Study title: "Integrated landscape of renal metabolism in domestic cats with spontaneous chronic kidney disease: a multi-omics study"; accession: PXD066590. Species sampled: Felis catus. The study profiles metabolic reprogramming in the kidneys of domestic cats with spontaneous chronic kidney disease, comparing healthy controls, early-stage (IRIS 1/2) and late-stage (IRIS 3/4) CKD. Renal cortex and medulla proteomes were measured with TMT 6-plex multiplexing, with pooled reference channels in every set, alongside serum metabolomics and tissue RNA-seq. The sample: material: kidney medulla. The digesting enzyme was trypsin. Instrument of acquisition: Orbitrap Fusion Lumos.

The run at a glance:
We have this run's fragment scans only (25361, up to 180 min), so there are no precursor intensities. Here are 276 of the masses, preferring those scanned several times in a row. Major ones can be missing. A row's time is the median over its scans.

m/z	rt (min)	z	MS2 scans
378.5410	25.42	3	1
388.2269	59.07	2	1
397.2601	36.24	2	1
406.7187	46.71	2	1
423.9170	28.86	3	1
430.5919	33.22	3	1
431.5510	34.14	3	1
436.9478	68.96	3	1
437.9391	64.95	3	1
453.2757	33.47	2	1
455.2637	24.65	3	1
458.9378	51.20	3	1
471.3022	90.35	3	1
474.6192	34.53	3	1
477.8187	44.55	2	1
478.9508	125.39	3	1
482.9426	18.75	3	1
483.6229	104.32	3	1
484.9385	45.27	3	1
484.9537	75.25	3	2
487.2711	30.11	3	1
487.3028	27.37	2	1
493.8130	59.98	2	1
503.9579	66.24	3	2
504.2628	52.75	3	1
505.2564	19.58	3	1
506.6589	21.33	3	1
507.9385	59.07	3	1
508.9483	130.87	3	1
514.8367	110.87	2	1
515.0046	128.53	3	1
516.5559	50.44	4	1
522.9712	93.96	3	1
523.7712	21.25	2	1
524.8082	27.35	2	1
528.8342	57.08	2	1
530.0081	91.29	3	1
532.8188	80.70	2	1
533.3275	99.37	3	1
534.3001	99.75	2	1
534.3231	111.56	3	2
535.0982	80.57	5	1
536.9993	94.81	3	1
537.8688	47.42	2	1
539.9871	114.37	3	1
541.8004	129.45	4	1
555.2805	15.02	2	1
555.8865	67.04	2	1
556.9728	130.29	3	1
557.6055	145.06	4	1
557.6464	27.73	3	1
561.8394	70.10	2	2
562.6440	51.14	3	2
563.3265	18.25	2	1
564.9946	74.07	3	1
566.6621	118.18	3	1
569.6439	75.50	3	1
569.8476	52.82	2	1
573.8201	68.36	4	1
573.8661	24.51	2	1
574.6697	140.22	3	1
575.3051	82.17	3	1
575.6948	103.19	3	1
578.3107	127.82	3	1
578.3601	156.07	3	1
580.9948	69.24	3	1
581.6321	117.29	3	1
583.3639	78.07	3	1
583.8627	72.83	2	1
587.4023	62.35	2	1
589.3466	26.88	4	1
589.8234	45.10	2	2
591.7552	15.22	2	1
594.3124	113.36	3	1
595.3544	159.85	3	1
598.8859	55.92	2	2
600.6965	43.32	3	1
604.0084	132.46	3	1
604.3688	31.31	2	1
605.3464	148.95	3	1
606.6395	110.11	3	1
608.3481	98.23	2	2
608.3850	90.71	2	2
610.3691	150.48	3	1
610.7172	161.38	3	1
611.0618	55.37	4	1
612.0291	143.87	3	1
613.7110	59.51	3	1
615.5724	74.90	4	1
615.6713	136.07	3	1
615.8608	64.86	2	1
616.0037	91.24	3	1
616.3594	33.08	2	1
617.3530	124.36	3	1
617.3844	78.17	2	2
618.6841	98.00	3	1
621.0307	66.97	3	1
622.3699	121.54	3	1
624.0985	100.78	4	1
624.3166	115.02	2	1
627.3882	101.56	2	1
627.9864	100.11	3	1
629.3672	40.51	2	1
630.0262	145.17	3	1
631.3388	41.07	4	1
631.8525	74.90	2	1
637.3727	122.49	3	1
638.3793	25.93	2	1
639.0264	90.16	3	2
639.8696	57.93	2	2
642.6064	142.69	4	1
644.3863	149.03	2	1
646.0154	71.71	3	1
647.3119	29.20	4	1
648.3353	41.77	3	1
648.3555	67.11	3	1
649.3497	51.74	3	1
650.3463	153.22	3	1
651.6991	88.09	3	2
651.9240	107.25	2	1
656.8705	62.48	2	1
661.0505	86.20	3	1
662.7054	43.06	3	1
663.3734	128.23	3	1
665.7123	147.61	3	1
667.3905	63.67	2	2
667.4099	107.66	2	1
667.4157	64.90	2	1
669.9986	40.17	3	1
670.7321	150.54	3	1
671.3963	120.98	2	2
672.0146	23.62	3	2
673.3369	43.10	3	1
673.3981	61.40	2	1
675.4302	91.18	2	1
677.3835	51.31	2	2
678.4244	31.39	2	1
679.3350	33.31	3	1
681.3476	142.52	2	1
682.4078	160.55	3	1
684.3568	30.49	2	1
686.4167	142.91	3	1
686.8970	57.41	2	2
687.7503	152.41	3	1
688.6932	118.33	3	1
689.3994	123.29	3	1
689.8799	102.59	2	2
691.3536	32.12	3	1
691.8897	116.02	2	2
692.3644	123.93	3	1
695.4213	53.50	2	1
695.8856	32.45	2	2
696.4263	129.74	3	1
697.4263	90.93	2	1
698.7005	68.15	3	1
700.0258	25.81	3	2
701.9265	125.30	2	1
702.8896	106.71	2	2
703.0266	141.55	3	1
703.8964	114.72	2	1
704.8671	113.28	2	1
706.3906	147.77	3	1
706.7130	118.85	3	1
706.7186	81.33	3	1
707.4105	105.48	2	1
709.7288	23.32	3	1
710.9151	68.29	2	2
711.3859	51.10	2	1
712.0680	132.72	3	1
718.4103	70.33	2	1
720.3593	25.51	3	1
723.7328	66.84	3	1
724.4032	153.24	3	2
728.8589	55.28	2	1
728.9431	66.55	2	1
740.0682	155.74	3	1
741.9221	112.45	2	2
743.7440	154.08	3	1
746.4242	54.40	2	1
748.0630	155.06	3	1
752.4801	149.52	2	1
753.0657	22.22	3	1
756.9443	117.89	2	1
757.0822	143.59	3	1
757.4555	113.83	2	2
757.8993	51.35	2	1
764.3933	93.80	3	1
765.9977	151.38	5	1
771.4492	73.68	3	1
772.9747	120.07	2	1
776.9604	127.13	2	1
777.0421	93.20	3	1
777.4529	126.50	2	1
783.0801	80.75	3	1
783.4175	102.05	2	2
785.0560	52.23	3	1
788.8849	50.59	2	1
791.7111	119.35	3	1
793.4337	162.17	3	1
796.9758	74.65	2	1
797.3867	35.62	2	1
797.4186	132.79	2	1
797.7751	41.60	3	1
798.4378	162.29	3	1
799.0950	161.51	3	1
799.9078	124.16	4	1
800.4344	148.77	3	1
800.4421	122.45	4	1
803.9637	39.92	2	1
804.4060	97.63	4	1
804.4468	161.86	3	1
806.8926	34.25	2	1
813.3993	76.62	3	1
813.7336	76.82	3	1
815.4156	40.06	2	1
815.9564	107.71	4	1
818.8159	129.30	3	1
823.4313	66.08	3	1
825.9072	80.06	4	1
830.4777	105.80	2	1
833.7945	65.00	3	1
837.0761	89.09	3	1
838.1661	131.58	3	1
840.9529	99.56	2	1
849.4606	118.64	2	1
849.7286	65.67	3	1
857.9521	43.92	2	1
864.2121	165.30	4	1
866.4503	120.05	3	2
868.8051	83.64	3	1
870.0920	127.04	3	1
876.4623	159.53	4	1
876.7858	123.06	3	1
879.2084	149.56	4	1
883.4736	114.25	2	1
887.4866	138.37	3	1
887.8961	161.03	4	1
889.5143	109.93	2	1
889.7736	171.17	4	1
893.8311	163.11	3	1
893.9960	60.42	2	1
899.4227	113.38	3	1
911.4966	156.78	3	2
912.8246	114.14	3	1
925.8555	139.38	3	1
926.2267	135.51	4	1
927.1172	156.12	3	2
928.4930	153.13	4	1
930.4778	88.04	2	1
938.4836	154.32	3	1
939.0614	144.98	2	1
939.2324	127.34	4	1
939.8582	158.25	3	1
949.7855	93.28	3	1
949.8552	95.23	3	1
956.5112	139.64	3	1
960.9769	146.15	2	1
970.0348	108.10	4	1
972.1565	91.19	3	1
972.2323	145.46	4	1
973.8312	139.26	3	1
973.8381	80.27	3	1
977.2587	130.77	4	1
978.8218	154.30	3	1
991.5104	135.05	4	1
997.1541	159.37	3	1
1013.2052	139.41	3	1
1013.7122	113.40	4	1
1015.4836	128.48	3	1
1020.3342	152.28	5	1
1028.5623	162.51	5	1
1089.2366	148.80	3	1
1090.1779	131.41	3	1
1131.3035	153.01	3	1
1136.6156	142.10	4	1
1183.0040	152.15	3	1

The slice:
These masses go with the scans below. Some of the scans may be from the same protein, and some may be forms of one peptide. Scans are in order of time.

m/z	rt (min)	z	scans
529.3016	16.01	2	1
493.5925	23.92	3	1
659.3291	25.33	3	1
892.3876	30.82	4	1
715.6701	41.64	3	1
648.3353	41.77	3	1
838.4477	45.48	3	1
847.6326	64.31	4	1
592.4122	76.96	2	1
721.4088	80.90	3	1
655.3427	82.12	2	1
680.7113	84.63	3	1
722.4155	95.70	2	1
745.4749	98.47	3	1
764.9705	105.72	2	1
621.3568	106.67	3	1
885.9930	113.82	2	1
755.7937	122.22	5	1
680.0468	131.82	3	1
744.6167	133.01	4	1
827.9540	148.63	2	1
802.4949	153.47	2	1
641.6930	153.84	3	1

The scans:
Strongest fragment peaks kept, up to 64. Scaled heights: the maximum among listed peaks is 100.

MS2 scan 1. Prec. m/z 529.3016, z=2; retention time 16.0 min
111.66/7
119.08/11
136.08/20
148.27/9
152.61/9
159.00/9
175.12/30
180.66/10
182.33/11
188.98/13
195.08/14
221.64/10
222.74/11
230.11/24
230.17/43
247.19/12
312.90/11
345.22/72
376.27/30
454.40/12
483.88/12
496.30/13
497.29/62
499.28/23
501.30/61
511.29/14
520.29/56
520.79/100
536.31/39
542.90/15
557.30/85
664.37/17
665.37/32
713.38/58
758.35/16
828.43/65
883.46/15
Peak assignments: y1 +R = 175.12 | y3 +GI = 345.22 | y5 +PD = 557.30 | b2 +[TMT6plex]-RD = 501.30 | b4 +PD = 713.38 | precursor-H2O(2+) = 520.29 | precursor-NH3(2+) = 520.79 | cleaved tag = 230.17
Candidate peptides:
1) [TMT6plex]-RDPDGIR	50%
Source protein: Kynureninase (KYNU, A0ABI7Z8M7), if the peptide is right

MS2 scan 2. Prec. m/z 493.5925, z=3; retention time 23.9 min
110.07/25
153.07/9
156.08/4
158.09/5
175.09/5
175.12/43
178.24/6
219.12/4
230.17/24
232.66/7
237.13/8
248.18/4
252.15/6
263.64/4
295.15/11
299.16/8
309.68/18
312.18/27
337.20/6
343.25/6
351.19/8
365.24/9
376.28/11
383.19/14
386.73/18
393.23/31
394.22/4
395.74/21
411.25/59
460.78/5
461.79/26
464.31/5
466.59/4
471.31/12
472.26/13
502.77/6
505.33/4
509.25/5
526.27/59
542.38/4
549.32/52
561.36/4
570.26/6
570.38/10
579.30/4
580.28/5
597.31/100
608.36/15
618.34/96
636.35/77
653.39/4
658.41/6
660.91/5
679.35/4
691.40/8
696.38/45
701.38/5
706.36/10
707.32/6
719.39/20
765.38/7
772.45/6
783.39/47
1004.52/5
Peak assignments: y1 +R = 175.12 | y2 +H = 312.18 | y3 +V = 411.25 | y4 +D = 526.27 | y4(2+) = 263.64 | y5 +A = 597.31 | y5(2+) = 299.16 | y6 +V = 696.38 | b1 +[TMT6plex]-Y = 393.23 | b3 +VG = 549.32 | b4 +S = 636.35 | b5 +M[Oxidation] = 783.39 | y1-NH3 = 158.09 | y2-NH3 = 295.15 | y3-NH3 = 394.22 | y4-NH3 = 509.25 | y5-H2O = 579.30 | y5-NH3 = 580.28 | y6-NH3 = 679.35 | b4-H2O = 618.34 | b5-CH4SO = 719.39 | b5-H2O = 765.38 | b8-CH4SO = 1004.52 | a1 = 365.24 | a2 = 464.31 | a4 = 608.36 | precursor-CH4SO(3+) = 472.26 | internal VH = 237.13 | immonium H = 110.07 | cleaved tag = 230.17
Candidate peptides:
1) [TMT6plex]-YVGSM[Oxidation]VADVHR	99%
Source protein: Fructose-1,6-bisphosphatase 1 (FBP1, A0ABI7WF20)

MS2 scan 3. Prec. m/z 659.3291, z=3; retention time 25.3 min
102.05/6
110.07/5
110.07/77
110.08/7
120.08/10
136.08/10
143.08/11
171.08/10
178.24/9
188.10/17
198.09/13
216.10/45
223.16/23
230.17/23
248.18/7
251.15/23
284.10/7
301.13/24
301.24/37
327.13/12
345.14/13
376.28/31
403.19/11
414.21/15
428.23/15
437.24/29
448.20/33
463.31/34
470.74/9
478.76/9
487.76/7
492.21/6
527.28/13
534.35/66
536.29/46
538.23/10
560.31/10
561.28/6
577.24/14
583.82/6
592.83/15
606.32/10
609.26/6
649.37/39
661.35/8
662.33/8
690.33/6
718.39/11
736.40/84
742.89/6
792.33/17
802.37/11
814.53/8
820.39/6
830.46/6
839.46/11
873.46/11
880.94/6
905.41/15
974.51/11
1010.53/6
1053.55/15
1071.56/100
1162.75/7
Peak assignments: y1 +K[TMT6plex] = 376.28 | y2 +S = 463.31 | y3 +A = 534.35 | y4 +D = 649.37 | y5 +S = 736.40 | y6 +H = 873.46 | y6(2+) = 437.24 | y7 +T = 974.51 | y7(2+) = 487.76 | y8 +P = 1071.56 | y8(2+) = 536.29 | y9(2+) +I = 592.83 | y10(2+) +H = 661.35 | y11(2+) +Y = 742.89 | y13(2+) +EF = 880.94 | b2 +NT = 216.10 | b3 +E = 345.14 | b4 +F = 492.21 | b6 +YH = 792.33 | b7 +I = 905.41 | y2-H2O(2+) = 223.16 | y5-H2O = 718.39 | y6-H2O(2+) = 428.23 | y7-H2O(2+) = 478.76 | y8-H2O = 1053.55 | y8-H2O(2+) = 527.28 | y9-H2O(2+) = 583.82 | b2-H2O = 198.09 | b3-H2O = 327.13 | a2 = 188.10 | internal HI = 251.15 | internal YH = 301.13 | internal YHI = 414.21 | internal FYH = 448.20 | internal PTHSD = 538.23 | internal FYHI = 561.28 | internal EFYH = 577.24 | internal PTHSDA = 609.26 | immonium E = 102.05 | immonium H = 110.07 | immonium F = 120.08 | immonium Y = 136.08 | cleaved tag = 230.17
Candidate peptides:
1) NTEFYHIPTHSDASK[TMT6plex]	99%
Source protein: PDZ and LIM domain 5 (PDLIM5, A0ABI7XXG6)

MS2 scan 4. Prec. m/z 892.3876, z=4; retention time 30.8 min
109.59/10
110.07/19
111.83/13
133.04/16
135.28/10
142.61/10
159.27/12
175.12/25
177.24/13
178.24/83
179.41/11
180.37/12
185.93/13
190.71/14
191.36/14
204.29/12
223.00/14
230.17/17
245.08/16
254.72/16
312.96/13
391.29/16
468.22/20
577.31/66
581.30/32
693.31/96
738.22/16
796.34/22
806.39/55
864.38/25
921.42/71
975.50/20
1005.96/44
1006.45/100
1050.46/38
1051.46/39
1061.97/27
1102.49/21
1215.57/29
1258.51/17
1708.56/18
Peak assignments: y1 +R = 175.12 | y5 = 577.31 | y9 = 1102.49 | y10 +I = 1215.57 | y15(2+) = 864.38 | y18(2+) +PSV = 1005.96 | b4 = 693.31 | b5 +I = 806.39 | b6 +D = 921.42 | b7 +E = 1050.46 | internal DE = 245.08 | immonium H = 110.07 | immonium C(cam) = 133.04 | cleaved tag = 230.17 | y18(2+) iso1 = 1006.45 | b7 iso1 = 1051.46
Candidate peptides:
1) [TMT6plex]-TC[Carbamidomethyl]SDIDEC[Carbamidomethyl]SEQPSVC[Carbamidomethyl]GSHAIC[Carbamidomethyl]NNHPGTFR picked at isotope +2	90%
Source protein: Nidogen 1 (NID1, A0ABI7YTU5)

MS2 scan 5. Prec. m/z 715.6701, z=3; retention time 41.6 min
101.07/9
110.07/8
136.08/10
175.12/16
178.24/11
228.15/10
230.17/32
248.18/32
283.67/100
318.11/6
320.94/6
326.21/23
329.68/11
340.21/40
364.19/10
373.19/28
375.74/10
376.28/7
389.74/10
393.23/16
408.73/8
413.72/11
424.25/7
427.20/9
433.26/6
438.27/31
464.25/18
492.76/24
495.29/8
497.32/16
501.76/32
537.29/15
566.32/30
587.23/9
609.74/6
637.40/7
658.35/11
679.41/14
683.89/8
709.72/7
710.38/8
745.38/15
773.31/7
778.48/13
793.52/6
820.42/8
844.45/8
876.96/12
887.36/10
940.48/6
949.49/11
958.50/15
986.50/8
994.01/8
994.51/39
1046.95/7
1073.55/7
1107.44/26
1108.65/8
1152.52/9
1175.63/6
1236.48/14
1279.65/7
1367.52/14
Peak assignments: y1 +R = 175.12 | y3 +HD = 427.20 | y4 +C[Carbamidomethyl] = 587.23 | y5 +W = 773.31 | y6 +N = 887.36 | y8 +GY = 1107.44 | y9 +E = 1236.48 | y10 +M = 1367.52 | b2 +[TMT6plex]-AH = 438.27 | b3 +Q = 566.32 | b3(2+) = 283.67 | b4 +L = 679.41 | b4(2+) = 340.21 | b5 +V = 778.48 | b5(2+) = 389.74 | y9-H2O(2+) = 609.74 | internal MEG = 318.11 | immonium Q = 101.07 | immonium H = 110.07 | immonium Y = 136.08 | cleaved tag = 230.17
Candidate peptides:
1) [TMT6plex]-AHQLVMEGYNWC[Carbamidomethyl]HDR	99%
Source protein: Serine/threonine-protein phosphatase (PPP2CB, A0ABI7YU98)

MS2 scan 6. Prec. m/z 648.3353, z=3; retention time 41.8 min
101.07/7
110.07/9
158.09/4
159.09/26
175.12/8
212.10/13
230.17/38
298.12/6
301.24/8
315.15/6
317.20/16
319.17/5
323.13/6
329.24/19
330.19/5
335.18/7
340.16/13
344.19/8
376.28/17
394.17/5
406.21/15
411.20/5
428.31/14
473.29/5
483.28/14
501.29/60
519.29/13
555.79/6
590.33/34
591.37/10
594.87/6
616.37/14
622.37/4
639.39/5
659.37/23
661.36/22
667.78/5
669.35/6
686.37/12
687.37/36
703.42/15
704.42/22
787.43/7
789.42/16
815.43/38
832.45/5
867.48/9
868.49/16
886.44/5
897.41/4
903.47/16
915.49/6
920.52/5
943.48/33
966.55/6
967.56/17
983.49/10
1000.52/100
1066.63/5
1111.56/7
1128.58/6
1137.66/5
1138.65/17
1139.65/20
Peak assignments: y1 +R = 175.12 | y3 +SG = 319.17 | y4 +S = 406.21 | y5 +L = 519.29 | y6 +A = 590.33 | y7 +A = 661.36 | y8 +Q = 789.42 | y9 +N = 903.47 | y10 +P = 1000.52 | y11 +Q = 1128.58 | b1 +[TMT6plex]-S = 317.20 | b3 +PS = 501.29 | b4 +W = 687.37 | b5 +Q = 815.43 | b6 +Q = 943.48 | y1-NH3 = 158.09 | y9-NH3 = 886.44 | y10-NH3 = 983.49 | y11-H2O(2+) = 555.79 | b3-H2O = 483.28 | b4-H2O = 669.35 | a3 = 473.29 | a4 = 659.37 | a5 = 787.43 | a6 = 915.49 | internal PN = 212.10 | internal WQ = 315.15 | internal QPN = 340.16 | internal PNQA = 411.20 | immonium Q = 101.07 | immonium W = 159.09 | cleaved tag = 230.17
Candidate peptides:
1) [TMT6plex]-SPSWQQPNQAALSSGR	99%
Source protein: PDZ and LIM domain 5 (PDLIM5, A0ABI7XXG6)

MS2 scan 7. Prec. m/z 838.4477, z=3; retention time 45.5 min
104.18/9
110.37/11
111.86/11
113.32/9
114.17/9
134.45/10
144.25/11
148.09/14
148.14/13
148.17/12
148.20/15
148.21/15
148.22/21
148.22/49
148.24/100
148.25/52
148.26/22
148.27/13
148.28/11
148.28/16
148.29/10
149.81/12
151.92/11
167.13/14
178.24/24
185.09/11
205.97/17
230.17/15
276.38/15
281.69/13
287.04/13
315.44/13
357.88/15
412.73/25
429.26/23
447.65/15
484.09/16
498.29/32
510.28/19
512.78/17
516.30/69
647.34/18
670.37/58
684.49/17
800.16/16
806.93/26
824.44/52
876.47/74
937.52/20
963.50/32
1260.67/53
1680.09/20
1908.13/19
Peak assignments: y4 = 510.28 | y8 = 876.47 | y9 +S = 963.50 | y12 +PSL = 1260.67 | b3 +[TMT6plex]-GAA = 429.26 | b4 +S = 516.30 | b6 +PG = 670.37 | b8 +PG = 824.44 | b9 +L = 937.52 | b4-H2O = 498.29 | cleaved tag = 230.17
Candidate peptides:
1) [TMT6plex]-GAASPGPGLSAASPSLSPAPTPTHR	90%
Source protein: MICAL like 2 (MICALL2, A0ABI7WA07)

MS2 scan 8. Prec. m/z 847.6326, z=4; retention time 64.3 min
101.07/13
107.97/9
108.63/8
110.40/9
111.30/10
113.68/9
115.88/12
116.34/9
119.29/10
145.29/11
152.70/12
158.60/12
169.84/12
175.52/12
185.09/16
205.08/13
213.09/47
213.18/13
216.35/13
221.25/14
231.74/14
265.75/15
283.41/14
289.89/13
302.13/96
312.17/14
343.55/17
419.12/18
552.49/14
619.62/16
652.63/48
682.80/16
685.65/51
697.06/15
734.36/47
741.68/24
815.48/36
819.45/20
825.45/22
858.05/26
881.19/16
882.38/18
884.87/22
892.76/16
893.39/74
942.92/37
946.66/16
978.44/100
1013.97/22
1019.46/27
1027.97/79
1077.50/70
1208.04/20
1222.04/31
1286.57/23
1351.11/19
Peak assignments: y2 +DA = 205.08 | y3 +P = 302.13 | b12(2+) = 893.39 | b13(2+) +V = 942.92 | b14(2+) +A = 978.44 | b14(3+) = 652.63 | b15(2+) +V = 1027.97 | b15(3+) = 685.65 | b16(2+) +V = 1077.50 | b18(2+) +C[Carbamidomethyl]E = 1222.04 | b19(2+) +E = 1286.57 | b19(3+) = 858.05 | b12-NH3(2+) = 884.87 | b15-NH3(2+) = 1019.46 | internal PD-CO = 185.09 | internal PD = 213.09 | internal C[Carbamidomethyl]EE = 419.12 | immonium Q = 101.07
Candidate peptides:
1) [TMT6plex]-SWGYHNC[Carbamidomethyl]NHREDVAVVC[Carbamidomethyl]EEQQSGLPDA picked at isotope +1	85%
Source protein: SRCR domain-containing protein (PRSS12, A0ABI7X105)

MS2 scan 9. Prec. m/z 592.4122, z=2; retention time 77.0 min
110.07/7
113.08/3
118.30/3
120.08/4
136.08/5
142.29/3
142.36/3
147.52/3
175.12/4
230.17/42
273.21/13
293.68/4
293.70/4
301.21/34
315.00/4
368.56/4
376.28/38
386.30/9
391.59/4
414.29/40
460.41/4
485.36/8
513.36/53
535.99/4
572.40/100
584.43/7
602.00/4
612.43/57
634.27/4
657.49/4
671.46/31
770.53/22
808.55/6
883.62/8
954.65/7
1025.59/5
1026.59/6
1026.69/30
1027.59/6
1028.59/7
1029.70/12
Peak assignments: y1 +K[TMT6plex] = 376.28 | y3 +PV = 572.40 | y4 +V = 671.46 | y5 +V = 770.53 | y6 +L = 883.62 | b1 +[TMT6plex]-A = 301.21 | b2 +L = 414.29 | b3 +V = 513.36 | b4 +V = 612.43 | b6 +PV = 808.55 | a1 = 273.21 | a2 = 386.30 | a3 = 485.36 | a4 = 584.43 | cleaved tag = 230.17
Candidate peptides:
1) [TMT6plex]-ALVVPVK[TMT6plex]	40%

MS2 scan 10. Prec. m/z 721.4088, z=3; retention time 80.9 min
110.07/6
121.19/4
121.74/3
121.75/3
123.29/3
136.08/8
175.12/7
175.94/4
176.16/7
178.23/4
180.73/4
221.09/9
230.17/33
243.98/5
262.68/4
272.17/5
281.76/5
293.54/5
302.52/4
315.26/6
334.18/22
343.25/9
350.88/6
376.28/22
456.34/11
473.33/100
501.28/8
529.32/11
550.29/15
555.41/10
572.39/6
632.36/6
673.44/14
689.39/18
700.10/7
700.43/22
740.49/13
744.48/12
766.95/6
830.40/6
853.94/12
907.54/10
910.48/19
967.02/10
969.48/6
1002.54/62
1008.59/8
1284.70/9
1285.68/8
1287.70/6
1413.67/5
Peak assignments: y1 +R = 175.12 | y2 +P = 272.17 | y4 +TQ = 501.28 | y7 +AEE = 830.40 | y9(2+) +LR = 550.29 | y15(2+) = 853.94 | y16(2+) +L = 910.48 | b1 +[TMT6plex]-L = 343.25 | b2 +L = 456.34 | b3 +V = 555.41 | b5 +QG = 740.49 | b12(2+) = 766.95 | y8-NH3 = 969.48 | a1 = 315.26 | cleaved tag = 230.17
Candidate peptides:
1) [TMT6plex]-LLVQGPPELRAEETQPR	99%
Source protein: Ig-like domain-containing protein (BCAM, A0ABI7Y6U1)

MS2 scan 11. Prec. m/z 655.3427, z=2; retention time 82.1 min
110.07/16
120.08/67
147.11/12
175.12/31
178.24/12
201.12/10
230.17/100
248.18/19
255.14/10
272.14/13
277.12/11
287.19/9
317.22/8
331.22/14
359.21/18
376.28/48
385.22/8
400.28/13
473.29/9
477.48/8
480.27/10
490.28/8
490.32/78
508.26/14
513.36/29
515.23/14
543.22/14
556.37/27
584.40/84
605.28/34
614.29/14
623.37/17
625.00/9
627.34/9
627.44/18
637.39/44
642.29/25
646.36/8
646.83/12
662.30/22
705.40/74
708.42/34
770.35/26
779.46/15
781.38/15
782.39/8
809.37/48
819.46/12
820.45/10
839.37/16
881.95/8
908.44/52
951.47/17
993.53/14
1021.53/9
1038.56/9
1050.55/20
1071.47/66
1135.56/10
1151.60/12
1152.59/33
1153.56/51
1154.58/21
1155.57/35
Peak assignments: y1 +R = 175.12 | y6 = 705.40 | y8 +MD = 951.47 | b1 +[TMT6plex]-E = 359.21 | b3 +MD = 605.28 | b4 +G = 662.30 | b5 +F = 809.37 | b6 +V = 908.44 | b7 +L = 1021.53 | b8 +N = 1135.56 | y2-NH3 = 272.14 | y3-NH3 = 385.22 | a1 = 331.22 | a5 = 781.38 | a7 = 993.53 | precursor-NH3(2+) = 646.83 | immonium F = 120.08 | cleaved tag = 230.17
Candidate peptides:
1) [TMT6plex]-EMDGFVLNR	99%
Source protein: L-gulonate 3-dehydrogenase (CRYL1, A0ABI7YSW0)

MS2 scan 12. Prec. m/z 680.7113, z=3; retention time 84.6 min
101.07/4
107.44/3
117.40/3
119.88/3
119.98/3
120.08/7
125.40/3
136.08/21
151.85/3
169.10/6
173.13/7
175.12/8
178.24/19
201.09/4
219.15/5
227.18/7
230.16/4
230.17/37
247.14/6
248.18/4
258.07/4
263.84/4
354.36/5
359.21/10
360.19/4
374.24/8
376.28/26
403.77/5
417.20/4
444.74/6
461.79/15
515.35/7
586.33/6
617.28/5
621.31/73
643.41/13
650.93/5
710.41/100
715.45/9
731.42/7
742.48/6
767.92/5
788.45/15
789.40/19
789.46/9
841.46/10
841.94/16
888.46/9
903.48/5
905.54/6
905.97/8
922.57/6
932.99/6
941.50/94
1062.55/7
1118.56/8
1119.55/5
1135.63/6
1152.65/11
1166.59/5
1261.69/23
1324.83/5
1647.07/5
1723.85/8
Peak assignments: y1 +K[TMT6plex] = 376.28 | y5 = 922.57 | y5(2+) = 461.79 | y7 +TE = 1152.65 | y10(2+) +PAV = 710.41 | y11(2+) +D = 767.92 | y12(2+) +F = 841.46 | b1 +[TMT6plex]-E = 359.21 | b3 +FD = 621.31 | b5 +PA = 789.40 | b6 +V = 888.46 | b8 +TE = 1118.56 | y2-NH3 = 515.35 | y3-NH3 = 643.41 | y4-NH3 = 742.48 | y5-NH3 = 905.54 | y7-NH3 = 1135.63 | internal PA = 169.10 | immonium Q = 101.07 | immonium F = 120.08 | immonium Y = 136.08 | cleaved tag = 230.17
Candidate peptides:
1) [TMT6plex]-EFDPAVTEYVQRK[TMT6plex]	99%
Source protein: Fructose-1,6-bisphosphatase 1 (FBP1, A0ABI7WF20)

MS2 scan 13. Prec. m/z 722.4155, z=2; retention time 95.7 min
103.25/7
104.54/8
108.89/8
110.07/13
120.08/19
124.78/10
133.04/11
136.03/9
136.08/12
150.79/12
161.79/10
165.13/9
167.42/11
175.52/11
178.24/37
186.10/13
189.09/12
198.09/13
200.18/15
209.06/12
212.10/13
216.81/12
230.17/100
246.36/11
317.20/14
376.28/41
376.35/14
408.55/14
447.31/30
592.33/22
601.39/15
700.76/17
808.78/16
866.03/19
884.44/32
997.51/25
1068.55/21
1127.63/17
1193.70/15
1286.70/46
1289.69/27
Peak assignments: y1 +K[TMT6plex] = 376.28 | y2 +A = 447.31 | y7 = 1127.63 | b1 +[TMT6plex]-S = 317.20 | b3 +FQ = 592.33 | b5 +EY = 884.44 | b6 +L = 997.51 | b7 +A = 1068.55 | immonium F = 120.08 | immonium Y = 136.08 | cleaved tag = 230.17
Candidate peptides:
1) [TMT6plex]-SFQEYLAK[TMT6plex]	95%
Source protein: Guanine nucleotide-binding protein-like 1 (GNL1, A0ABI7ZUY3)

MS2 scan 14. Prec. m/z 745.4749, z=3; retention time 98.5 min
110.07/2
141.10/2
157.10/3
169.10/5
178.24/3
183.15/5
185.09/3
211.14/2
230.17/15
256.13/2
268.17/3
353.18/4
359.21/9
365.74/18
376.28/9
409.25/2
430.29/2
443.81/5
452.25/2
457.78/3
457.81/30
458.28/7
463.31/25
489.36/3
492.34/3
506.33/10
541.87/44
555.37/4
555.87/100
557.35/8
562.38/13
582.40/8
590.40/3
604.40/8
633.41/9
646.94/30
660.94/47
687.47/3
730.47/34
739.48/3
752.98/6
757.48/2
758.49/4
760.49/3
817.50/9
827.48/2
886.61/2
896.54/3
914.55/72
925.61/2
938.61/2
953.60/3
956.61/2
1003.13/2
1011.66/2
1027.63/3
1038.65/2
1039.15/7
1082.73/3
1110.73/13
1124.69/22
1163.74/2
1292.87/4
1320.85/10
Peak assignments: y1 +K[TMT6plex] = 376.28 | y2 +S = 463.31 | y3 +V = 562.38 | y4 +A = 633.41 | y5 +P = 730.47 | y5(2+) = 365.74 | y6 +S = 817.50 | y6(2+) = 409.25 | y7 +P = 914.55 | y7(2+) = 457.78 | y8 +I = 1027.63 | y9 +P = 1124.69 | y14(2+) = 938.61 | b1 +[TMT6plex]-E = 359.21 | b2 +V = 458.28 | b3 +V = 557.35 | b4(2+) +K[TMT6plex] = 457.81 | b5 +P = 1011.66 | b5(2+) = 506.33 | b6 +V = 1110.73 | b6(2+) = 555.87 | b7(2+) +P = 604.40 | b8(2+) +I = 660.94 | b10(2+) +PS = 752.98 | y7-H2O = 896.54 | a2 = 430.29 | a6 = 1082.73 | precursor-H2O(3+) = 739.48 | internal PA-CO = 141.10 | internal PS-CO = 157.10 | internal PA = 169.10 | internal PI-CO = 183.15 | internal PS = 185.09 | internal PI = 211.14 | internal SPA = 256.13 | internal PAV = 268.17 | internal PSPA = 353.18 | internal PSPAV = 452.25 | cleaved tag = 230.17
Candidate peptides:
1) [TMT6plex]-EVVK[TMT6plex]PVPIPSPAVSK[TMT6plex]	99%
Source protein: PDZ and LIM domain 5 (PDLIM5, A0ABI7XXG6)

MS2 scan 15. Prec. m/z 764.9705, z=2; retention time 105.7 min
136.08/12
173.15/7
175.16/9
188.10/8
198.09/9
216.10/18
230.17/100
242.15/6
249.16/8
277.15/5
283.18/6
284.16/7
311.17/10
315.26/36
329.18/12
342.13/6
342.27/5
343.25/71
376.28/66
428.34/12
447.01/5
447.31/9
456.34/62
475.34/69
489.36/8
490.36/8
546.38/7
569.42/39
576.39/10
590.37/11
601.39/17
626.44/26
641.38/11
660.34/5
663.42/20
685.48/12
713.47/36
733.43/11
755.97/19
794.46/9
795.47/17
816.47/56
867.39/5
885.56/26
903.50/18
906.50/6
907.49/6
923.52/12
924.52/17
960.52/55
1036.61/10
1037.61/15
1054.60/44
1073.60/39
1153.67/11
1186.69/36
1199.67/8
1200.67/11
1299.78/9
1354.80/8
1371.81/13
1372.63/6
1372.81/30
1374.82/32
Peak assignments: y1 +K[TMT6plex] = 376.28 | y2 +V = 475.34 | y3 +D = 590.37 | y5 +PE = 816.47 | y6 +S = 903.50 | y7 +G = 960.52 | y8 +L = 1073.60 | y9 +I = 1186.69 | b1 +[TMT6plex]-I = 343.25 | b2 +I = 456.34 | b3 +L = 569.42 | b4 +G = 626.44 | b5 +S = 713.47 | b8 +PED = 1054.60 | b9 +V = 1153.67 | a1 = 315.26 | a2 = 428.34 | a5 = 685.48 | precursor-H2O(2+) = 755.97 | internal PED = 342.13 | cleaved tag = 230.17
Candidate peptides:
1) [TMT6plex]-IILGSPEDVK[TMT6plex]	99%
Source protein: Fructose-1,6-bisphosphatase 1 (FBP1, A0ABI7WF20)

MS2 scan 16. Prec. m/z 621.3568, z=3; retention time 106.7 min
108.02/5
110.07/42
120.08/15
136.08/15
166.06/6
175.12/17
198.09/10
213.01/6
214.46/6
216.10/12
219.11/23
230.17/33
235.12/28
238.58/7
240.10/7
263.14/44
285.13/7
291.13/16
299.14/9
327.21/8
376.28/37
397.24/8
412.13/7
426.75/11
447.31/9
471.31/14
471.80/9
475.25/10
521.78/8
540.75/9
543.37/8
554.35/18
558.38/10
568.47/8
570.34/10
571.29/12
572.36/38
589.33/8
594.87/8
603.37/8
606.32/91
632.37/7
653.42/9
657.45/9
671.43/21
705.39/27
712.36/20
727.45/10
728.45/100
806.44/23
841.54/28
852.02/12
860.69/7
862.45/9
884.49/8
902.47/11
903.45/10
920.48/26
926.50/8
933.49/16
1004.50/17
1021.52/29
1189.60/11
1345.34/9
Peak assignments: y1 +R = 175.12 | y6 = 606.32 | y7 +V = 705.39 | y8 +T = 806.44 | y9 +N = 920.48 | y10 +T = 1021.52 | b3 +[TMT6plex]-GAL = 471.31 | b4 +T = 572.36 | b5 +V = 671.43 | b6 +G = 728.45 | b7 +I = 841.54 | y9-H2O = 902.47 | y9-NH3 = 903.45 | y10-NH3 = 1004.50 | b4-H2O = 554.35 | b5-H2O = 653.42 | internal TN-H2O = 198.09 | internal TN = 216.10 | cleaved tag = 230.17
Candidate peptides:
1) [TMT6plex]-GALTVGITNTVGSSISR	99%
Source protein: glutamine--fructose-6-phosphate transaminase (isomerizing) (GFPT1, A0ABI7ZBA2)

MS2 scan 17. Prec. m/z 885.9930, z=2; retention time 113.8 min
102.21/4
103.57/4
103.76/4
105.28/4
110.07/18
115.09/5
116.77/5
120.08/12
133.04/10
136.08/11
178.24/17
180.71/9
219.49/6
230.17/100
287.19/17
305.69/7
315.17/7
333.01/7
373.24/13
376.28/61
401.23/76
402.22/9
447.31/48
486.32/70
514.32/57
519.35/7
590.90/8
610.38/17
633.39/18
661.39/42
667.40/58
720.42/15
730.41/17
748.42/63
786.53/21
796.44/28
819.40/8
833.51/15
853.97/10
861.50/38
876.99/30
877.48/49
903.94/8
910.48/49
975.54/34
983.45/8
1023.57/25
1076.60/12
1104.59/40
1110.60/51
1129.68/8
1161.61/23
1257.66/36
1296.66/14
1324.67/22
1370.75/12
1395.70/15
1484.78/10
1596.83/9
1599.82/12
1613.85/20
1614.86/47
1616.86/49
Peak assignments: y1 +K[TMT6plex] = 376.28 | y2 +A = 447.31 | y3 +Y = 610.38 | y4 +G = 667.40 | y5 +E = 796.44 | y6 +N = 910.48 | y7 +L = 1023.57 | y8 +S = 1110.60 | y9 +F = 1257.66 | y10 +I = 1370.75 | y11 +N = 1484.78 | b1 +[TMT6plex]-G = 287.19 | b2 +N = 401.23 | b3 +I = 514.32 | b4 +F = 661.39 | b5 +S = 748.42 | b6 +L = 861.50 | b7 +N = 975.54 | b8 +E = 1104.59 | b9 +G = 1161.61 | b10 +Y = 1324.67 | b11 +A = 1395.70 | b5-H2O = 730.41 | a2 = 373.24 | a3 = 486.32 | a4 = 633.39 | a5 = 720.42 | a6 = 833.51 | a8 = 1076.60 | precursor-H2O(2+) = 876.99 | precursor-NH3(2+) = 877.48 | internal SLN = 315.17 | immonium F = 120.08 | immonium Y = 136.08 | cleaved tag = 230.17
Candidate peptides:
1) [TMT6plex]-GNIFSLNEGYAK[TMT6plex]	99%
Source protein: Fructose-1,6-bisphosphatase 1 (FBP1, A0ABI7WF20)

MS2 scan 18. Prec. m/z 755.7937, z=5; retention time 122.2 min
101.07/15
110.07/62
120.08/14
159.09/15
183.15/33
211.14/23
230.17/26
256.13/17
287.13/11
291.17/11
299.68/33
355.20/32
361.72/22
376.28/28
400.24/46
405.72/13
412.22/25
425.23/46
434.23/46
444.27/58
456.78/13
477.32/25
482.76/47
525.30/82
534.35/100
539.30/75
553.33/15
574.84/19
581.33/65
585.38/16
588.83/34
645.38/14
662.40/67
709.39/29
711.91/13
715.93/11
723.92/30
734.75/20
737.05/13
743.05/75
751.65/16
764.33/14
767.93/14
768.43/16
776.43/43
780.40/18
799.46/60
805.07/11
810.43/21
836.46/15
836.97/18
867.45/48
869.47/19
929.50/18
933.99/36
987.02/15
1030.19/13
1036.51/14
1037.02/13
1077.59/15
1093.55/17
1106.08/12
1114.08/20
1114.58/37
Peak assignments: y1 +K[TMT6plex] = 376.28 | y2 +T = 477.32 | y3 +G = 534.35 | y4 +Q = 662.40 | y5 +H = 799.46 | y5(2+) = 400.24 | y6(2+) +I = 456.78 | y11(2+) = 767.93 | y12(2+) +H = 836.46 | y18(2+) = 1114.08 | y18(3+) = 743.05 | y20(3+) +GE = 805.07 | b2 +[TMT6plex]-VD = 444.27 | b3 +H = 581.33 | b3(2+) = 291.17 | b4 +Q = 709.39 | b4(2+) = 355.20 | b5 +T = 810.43 | b5(2+) = 405.72 | b6 +G = 867.45 | b6(2+) = 434.23 | b7(2+) +P = 482.76 | b8 +I = 1077.59 | b8(2+) = 539.30 | b9(2+) +V = 588.83 | y4-NH3 = 645.38 | b6-H2O(2+) = 425.23 | a3 = 553.33 | internal PI-CO = 183.15 | internal PI = 211.14 | internal TGP = 256.13 | internal QTG = 287.13 | immonium Q = 101.07 | immonium H = 110.07 | immonium F = 120.08 | immonium W = 159.09 | cleaved tag = 230.17 | y11(2+) iso1 = 768.43 | y12(2+) iso1 = 836.97 | y18(2+) iso1 = 1114.58
Candidate peptides:
1) [TMT6plex]-VDHQTGPIVWGEPGTN[Deamidated]GQHAFYQLIHQGTK[TMT6plex]	85%
2) [TMT6plex]-VDHQTGPIVWGEPGTNGQ[Deamidated]HAFYQLIHQGTK[TMT6plex]	10%
Source protein: Glucose-6-phosphate isomerase (GPI, A0ABI7XMM7)

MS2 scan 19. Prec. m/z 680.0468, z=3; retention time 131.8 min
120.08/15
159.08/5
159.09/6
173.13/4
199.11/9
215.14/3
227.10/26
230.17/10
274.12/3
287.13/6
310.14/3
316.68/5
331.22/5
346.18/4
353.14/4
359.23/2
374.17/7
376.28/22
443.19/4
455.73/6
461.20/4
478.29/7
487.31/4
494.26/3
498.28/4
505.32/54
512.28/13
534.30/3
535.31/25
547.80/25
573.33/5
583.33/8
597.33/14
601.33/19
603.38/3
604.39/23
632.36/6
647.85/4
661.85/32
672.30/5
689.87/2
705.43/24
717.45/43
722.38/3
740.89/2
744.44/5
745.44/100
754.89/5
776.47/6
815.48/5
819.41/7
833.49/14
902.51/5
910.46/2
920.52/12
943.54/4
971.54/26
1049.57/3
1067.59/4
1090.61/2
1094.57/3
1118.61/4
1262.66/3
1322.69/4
Peak assignments: y1 +K[TMT6plex] = 376.28 | y2 +E = 505.32 | y3 +V = 604.39 | y4 +T = 705.43 | y5 +A = 776.47 | y6 +G = 833.49 | y7 +S = 920.52 | y8 +F = 1067.59 | y8(2+) = 534.30 | b1 +[TMT6plex]-T = 331.22 | b2 +F = 478.29 | b3 +G = 535.31 | b4 +P = 632.36 | b5 +I = 745.44 | b7 +PE = 971.54 | b8 +F = 1118.61 | b10 +SG = 1262.66 | y2-H2O = 487.31 | y6-H2O = 815.48 | y7-H2O = 902.51 | y8-H2O = 1049.57 | a5 = 717.45 | a7 = 943.54 | a8 = 1090.61 | internal PE-CO = 199.11 | internal PE = 227.10 | internal PEF = 374.17 | internal PEFS = 461.20 | immonium F = 120.08 | cleaved tag = 230.17
Candidate peptides:
1) [TMT6plex]-TFGPIPEFSGATVEK[TMT6plex]	99%
Source protein: L-gulonate 3-dehydrogenase (CRYL1, A0ABI7YSW0)

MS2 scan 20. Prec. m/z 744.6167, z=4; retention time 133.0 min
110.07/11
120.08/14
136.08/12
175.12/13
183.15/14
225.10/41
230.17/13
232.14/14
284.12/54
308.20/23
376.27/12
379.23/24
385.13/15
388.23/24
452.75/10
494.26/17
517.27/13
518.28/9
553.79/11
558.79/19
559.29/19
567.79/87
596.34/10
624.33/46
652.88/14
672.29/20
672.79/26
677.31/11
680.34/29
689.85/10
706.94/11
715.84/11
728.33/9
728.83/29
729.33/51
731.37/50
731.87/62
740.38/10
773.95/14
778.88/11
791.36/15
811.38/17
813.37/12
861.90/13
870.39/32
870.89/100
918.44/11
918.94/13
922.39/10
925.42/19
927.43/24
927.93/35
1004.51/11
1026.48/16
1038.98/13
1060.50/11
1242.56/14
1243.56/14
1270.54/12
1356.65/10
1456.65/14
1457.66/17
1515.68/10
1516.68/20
Peak assignments: y1 +R = 175.12 | y2 +G = 232.14 | y4 +GV = 388.23 | y5 +E = 517.27 | y6 +Y = 680.34 | y7 +M = 811.38 | y8 +N = 925.42 | y9 +T = 1026.48 | y11 +DE = 1270.54 | b6(2+) = 452.75 | b8(2+) +TE = 567.79 | b9(2+) +I = 624.33 | b10(2+) +M = 689.85 | b11(2+) +T = 740.38 | b7-H2O(2+) = 494.26 | b8-H2O(2+) = 558.79 | b11-H2O(2+) = 731.37 | immonium H = 110.07 | immonium Y = 136.08 | cleaved tag = 230.17 | b8-H2O(2+) iso1 = 559.29 | b11-H2O(2+) iso1 = 731.87
Candidate peptides:
1) [TMT6plex]-HAHLTDTEIMTLIDETNMYEGVGR	99%
Source protein: Prefoldin subunit 1 (PFDN1, A0ABI7ZXC6)

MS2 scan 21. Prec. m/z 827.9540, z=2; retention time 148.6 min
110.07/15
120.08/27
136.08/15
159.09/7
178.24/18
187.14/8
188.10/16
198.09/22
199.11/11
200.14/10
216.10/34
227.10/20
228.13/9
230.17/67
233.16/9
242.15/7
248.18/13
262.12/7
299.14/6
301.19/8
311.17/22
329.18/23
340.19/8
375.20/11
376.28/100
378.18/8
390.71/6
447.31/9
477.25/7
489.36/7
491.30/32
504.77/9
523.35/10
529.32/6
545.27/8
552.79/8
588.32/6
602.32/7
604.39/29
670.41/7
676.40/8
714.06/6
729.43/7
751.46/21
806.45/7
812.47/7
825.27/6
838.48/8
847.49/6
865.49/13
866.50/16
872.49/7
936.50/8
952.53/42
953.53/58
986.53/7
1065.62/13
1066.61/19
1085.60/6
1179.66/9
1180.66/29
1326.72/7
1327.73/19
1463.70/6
Peak assignments: y1 +K[TMT6plex] = 376.28 | y2 +D = 491.30 | y3 +L = 604.39 | y4 +F = 751.46 | y5 +N = 865.49 | y6 +S = 952.53 | y7 +L = 1065.62 | y8 +N = 1179.66 | y9 +F = 1326.72 | b2 +NT = 216.10 | b3 +L = 329.18 | y5-H2O = 847.49 | b2-H2O = 198.09 | b3-H2O = 311.17 | a2 = 188.10 | a3 = 301.19 | internal NL-CO = 200.14 | internal NL = 228.13 | internal FN = 262.12 | internal LFN = 375.20 | immonium F = 120.08 | cleaved tag = 230.17
Candidate peptides:
1) NTLFNLSNFLDK[TMT6plex]	99%
Source protein: ENTH domain-containing protein (PICALM, A0ABI7YYW7)

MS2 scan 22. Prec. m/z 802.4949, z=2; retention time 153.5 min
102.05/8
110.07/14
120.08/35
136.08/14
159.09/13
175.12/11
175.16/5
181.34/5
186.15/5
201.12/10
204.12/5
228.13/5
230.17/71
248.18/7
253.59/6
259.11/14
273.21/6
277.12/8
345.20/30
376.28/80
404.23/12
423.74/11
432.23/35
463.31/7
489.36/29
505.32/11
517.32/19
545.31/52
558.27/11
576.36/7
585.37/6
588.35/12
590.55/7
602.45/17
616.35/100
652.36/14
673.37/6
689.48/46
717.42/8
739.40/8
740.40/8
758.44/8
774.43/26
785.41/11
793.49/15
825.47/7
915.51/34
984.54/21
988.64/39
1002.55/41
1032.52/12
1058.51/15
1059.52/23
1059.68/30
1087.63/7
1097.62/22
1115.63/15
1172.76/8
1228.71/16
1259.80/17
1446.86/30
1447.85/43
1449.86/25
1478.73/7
Peak assignments: y1 +K[TMT6plex] = 376.28 | y2 +I = 489.36 | y3 +L = 602.45 | y4 +S = 689.48 | y6 +WL = 988.64 | y7 +A = 1059.68 | y8 +L = 1172.76 | y9 +S = 1259.80 | b1 +[TMT6plex]-D = 345.20 | b2 +S = 432.23 | b3 +L = 545.31 | b4 +A = 616.35 | b6 +WL = 915.51 | b7 +S = 1002.55 | b8 +L = 1115.63 | b9 +I = 1228.71 | b7-H2O = 984.54 | b8-H2O = 1097.62 | a2 = 404.23 | a3 = 517.32 | a4 = 588.35 | a8 = 1087.63 | precursor-H2O(2+) = 793.49 | internal SL = 201.12 | immonium W = 159.09 | cleaved tag = 230.17
Candidate peptides:
1) [TMT6plex]-DSLAWLSLIK[TMT6plex]	99%
Source protein: deoxyribose-phosphate aldolase (DERA, A0ABI7Z4I7)

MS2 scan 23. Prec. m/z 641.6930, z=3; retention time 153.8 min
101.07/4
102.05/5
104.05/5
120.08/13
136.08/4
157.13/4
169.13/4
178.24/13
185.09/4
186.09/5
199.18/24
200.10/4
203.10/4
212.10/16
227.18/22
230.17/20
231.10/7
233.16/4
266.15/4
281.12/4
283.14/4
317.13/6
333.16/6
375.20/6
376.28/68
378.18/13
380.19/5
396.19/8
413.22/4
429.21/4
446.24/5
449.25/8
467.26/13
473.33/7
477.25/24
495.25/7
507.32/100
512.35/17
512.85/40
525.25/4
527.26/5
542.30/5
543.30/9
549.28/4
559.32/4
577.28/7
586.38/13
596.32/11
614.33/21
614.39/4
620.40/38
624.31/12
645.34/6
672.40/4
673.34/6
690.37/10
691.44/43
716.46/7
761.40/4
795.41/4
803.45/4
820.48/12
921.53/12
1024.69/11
Peak assignments: y1 +K[TMT6plex] = 376.28 | y2 +M = 507.32 | y3 +L = 620.40 | y4 +A = 691.44 | y5 +E = 820.48 | y6 +T = 921.53 | b2 +IL = 227.18 | b5 +MAN = 543.30 | b6 +F = 690.37 | b7 +L = 803.45 | b6-NH3 = 673.34 | a2 = 199.18 | internal AN = 186.09 | internal AQ = 200.10 | internal TE-CO = 203.10 | internal TE = 231.10 | internal MAN = 317.13 | internal ANF = 333.16 | internal NFL = 375.20 | internal ANFL = 446.24 | immonium Q = 101.07 | immonium E = 102.05 | immonium M = 104.05 | immonium F = 120.08 | cleaved tag = 230.17
Candidate peptides:
1) ILMANFLAQTEALMK[TMT6plex]	99%
Source protein: Glucose-6-phosphate isomerase (GPI, A0ABI7XMM7)

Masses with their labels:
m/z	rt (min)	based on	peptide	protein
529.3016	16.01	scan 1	[TMT6plex]-RDPDGIR (uncertain)	KYNU, if the peptide is right
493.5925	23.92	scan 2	[TMT6plex]-YVGSM[Oxidation]VADVHR	FBP1
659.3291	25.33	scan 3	NTEFYHIPTHSDASK[TMT6plex]	PDLIM5
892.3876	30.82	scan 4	[TMT6plex]-TC[Carbamidomethyl]SDIDEC[Carbamidomethyl]SEQPSVC[Carbamidomethyl]GSHAIC[Carbamidomethyl]NNHPGTFR picked at isotope +2	NID1
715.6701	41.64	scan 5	[TMT6plex]-AHQLVMEGYNWC[Carbamidomethyl]HDR	PPP2CB
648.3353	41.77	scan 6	[TMT6plex]-SPSWQQPNQAALSSGR	PDLIM5
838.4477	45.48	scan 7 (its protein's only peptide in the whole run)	[TMT6plex]-GAASPGPGLSAASPSLSPAPTPTHR	MICALL2 (rests on one peptide)
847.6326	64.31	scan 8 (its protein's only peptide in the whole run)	[TMT6plex]-SWGYHNC[Carbamidomethyl]NHREDVAVVC[Carbamidomethyl]EEQQSGLPDA picked at isotope +1	PRSS12 (rests on one peptide)
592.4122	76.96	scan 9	[TMT6plex]-ALVVPVK[TMT6plex] (only a guess)	-
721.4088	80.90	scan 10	[TMT6plex]-LLVQGPPELRAEETQPR	BCAM
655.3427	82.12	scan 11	[TMT6plex]-EMDGFVLNR	CRYL1
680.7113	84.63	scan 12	[TMT6plex]-EFDPAVTEYVQRK[TMT6plex]	FBP1
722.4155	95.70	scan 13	[TMT6plex]-SFQEYLAK[TMT6plex]	GNL1
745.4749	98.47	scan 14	[TMT6plex]-EVVK[TMT6plex]PVPIPSPAVSK[TMT6plex]	PDLIM5
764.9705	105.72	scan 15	[TMT6plex]-IILGSPEDVK[TMT6plex]	FBP1
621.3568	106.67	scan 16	[TMT6plex]-GALTVGITNTVGSSISR	GFPT1
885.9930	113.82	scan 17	[TMT6plex]-GNIFSLNEGYAK[TMT6plex]	FBP1
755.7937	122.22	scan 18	[TMT6plex]-VDHQTGPIVWGEPGTN[Deamidated]GQHAFYQLIHQGTK[TMT6plex] (site uncertain)	GPI
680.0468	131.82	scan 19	[TMT6plex]-TFGPIPEFSGATVEK[TMT6plex]	CRYL1
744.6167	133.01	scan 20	[TMT6plex]-HAHLTDTEIMTLIDETNMYEGVGR	PFDN1
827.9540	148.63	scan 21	NTLFNLSNFLDK[TMT6plex]	PICALM
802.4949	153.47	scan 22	[TMT6plex]-DSLAWLSLIK[TMT6plex]	DERA
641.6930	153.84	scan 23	ILMANFLAQTEALMK[TMT6plex]	GPI

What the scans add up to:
- Scans 2, 12, 15 and 17: 4 peptides of Fructose-1,6-bisphosphatase 1 (FBP1, A0ABI7WF20). These scans cover residues 207-231, 245-255 and 317-326 of its 338 residues.
- Scans 3, 6 and 14: 3 peptides of PDZ and LIM domain 5 (PDLIM5, A0ABI7XXG6). These scans cover residues 102-116, 253-267 and 366-381 of its 634 residues.
- Scans 11 and 19: 2 peptides of L-gulonate 3-dehydrogenase (CRYL1, A0ABI7YSW0). These scans cover residues 189-197 and 265-279 of its 319 residues.
- Scans 18 and 23: 2 peptides of Glucose-6-phosphate isomerase (GPI, A0ABI7XMM7). These scans cover residues 451-480 and 504-518 of its 638 residues.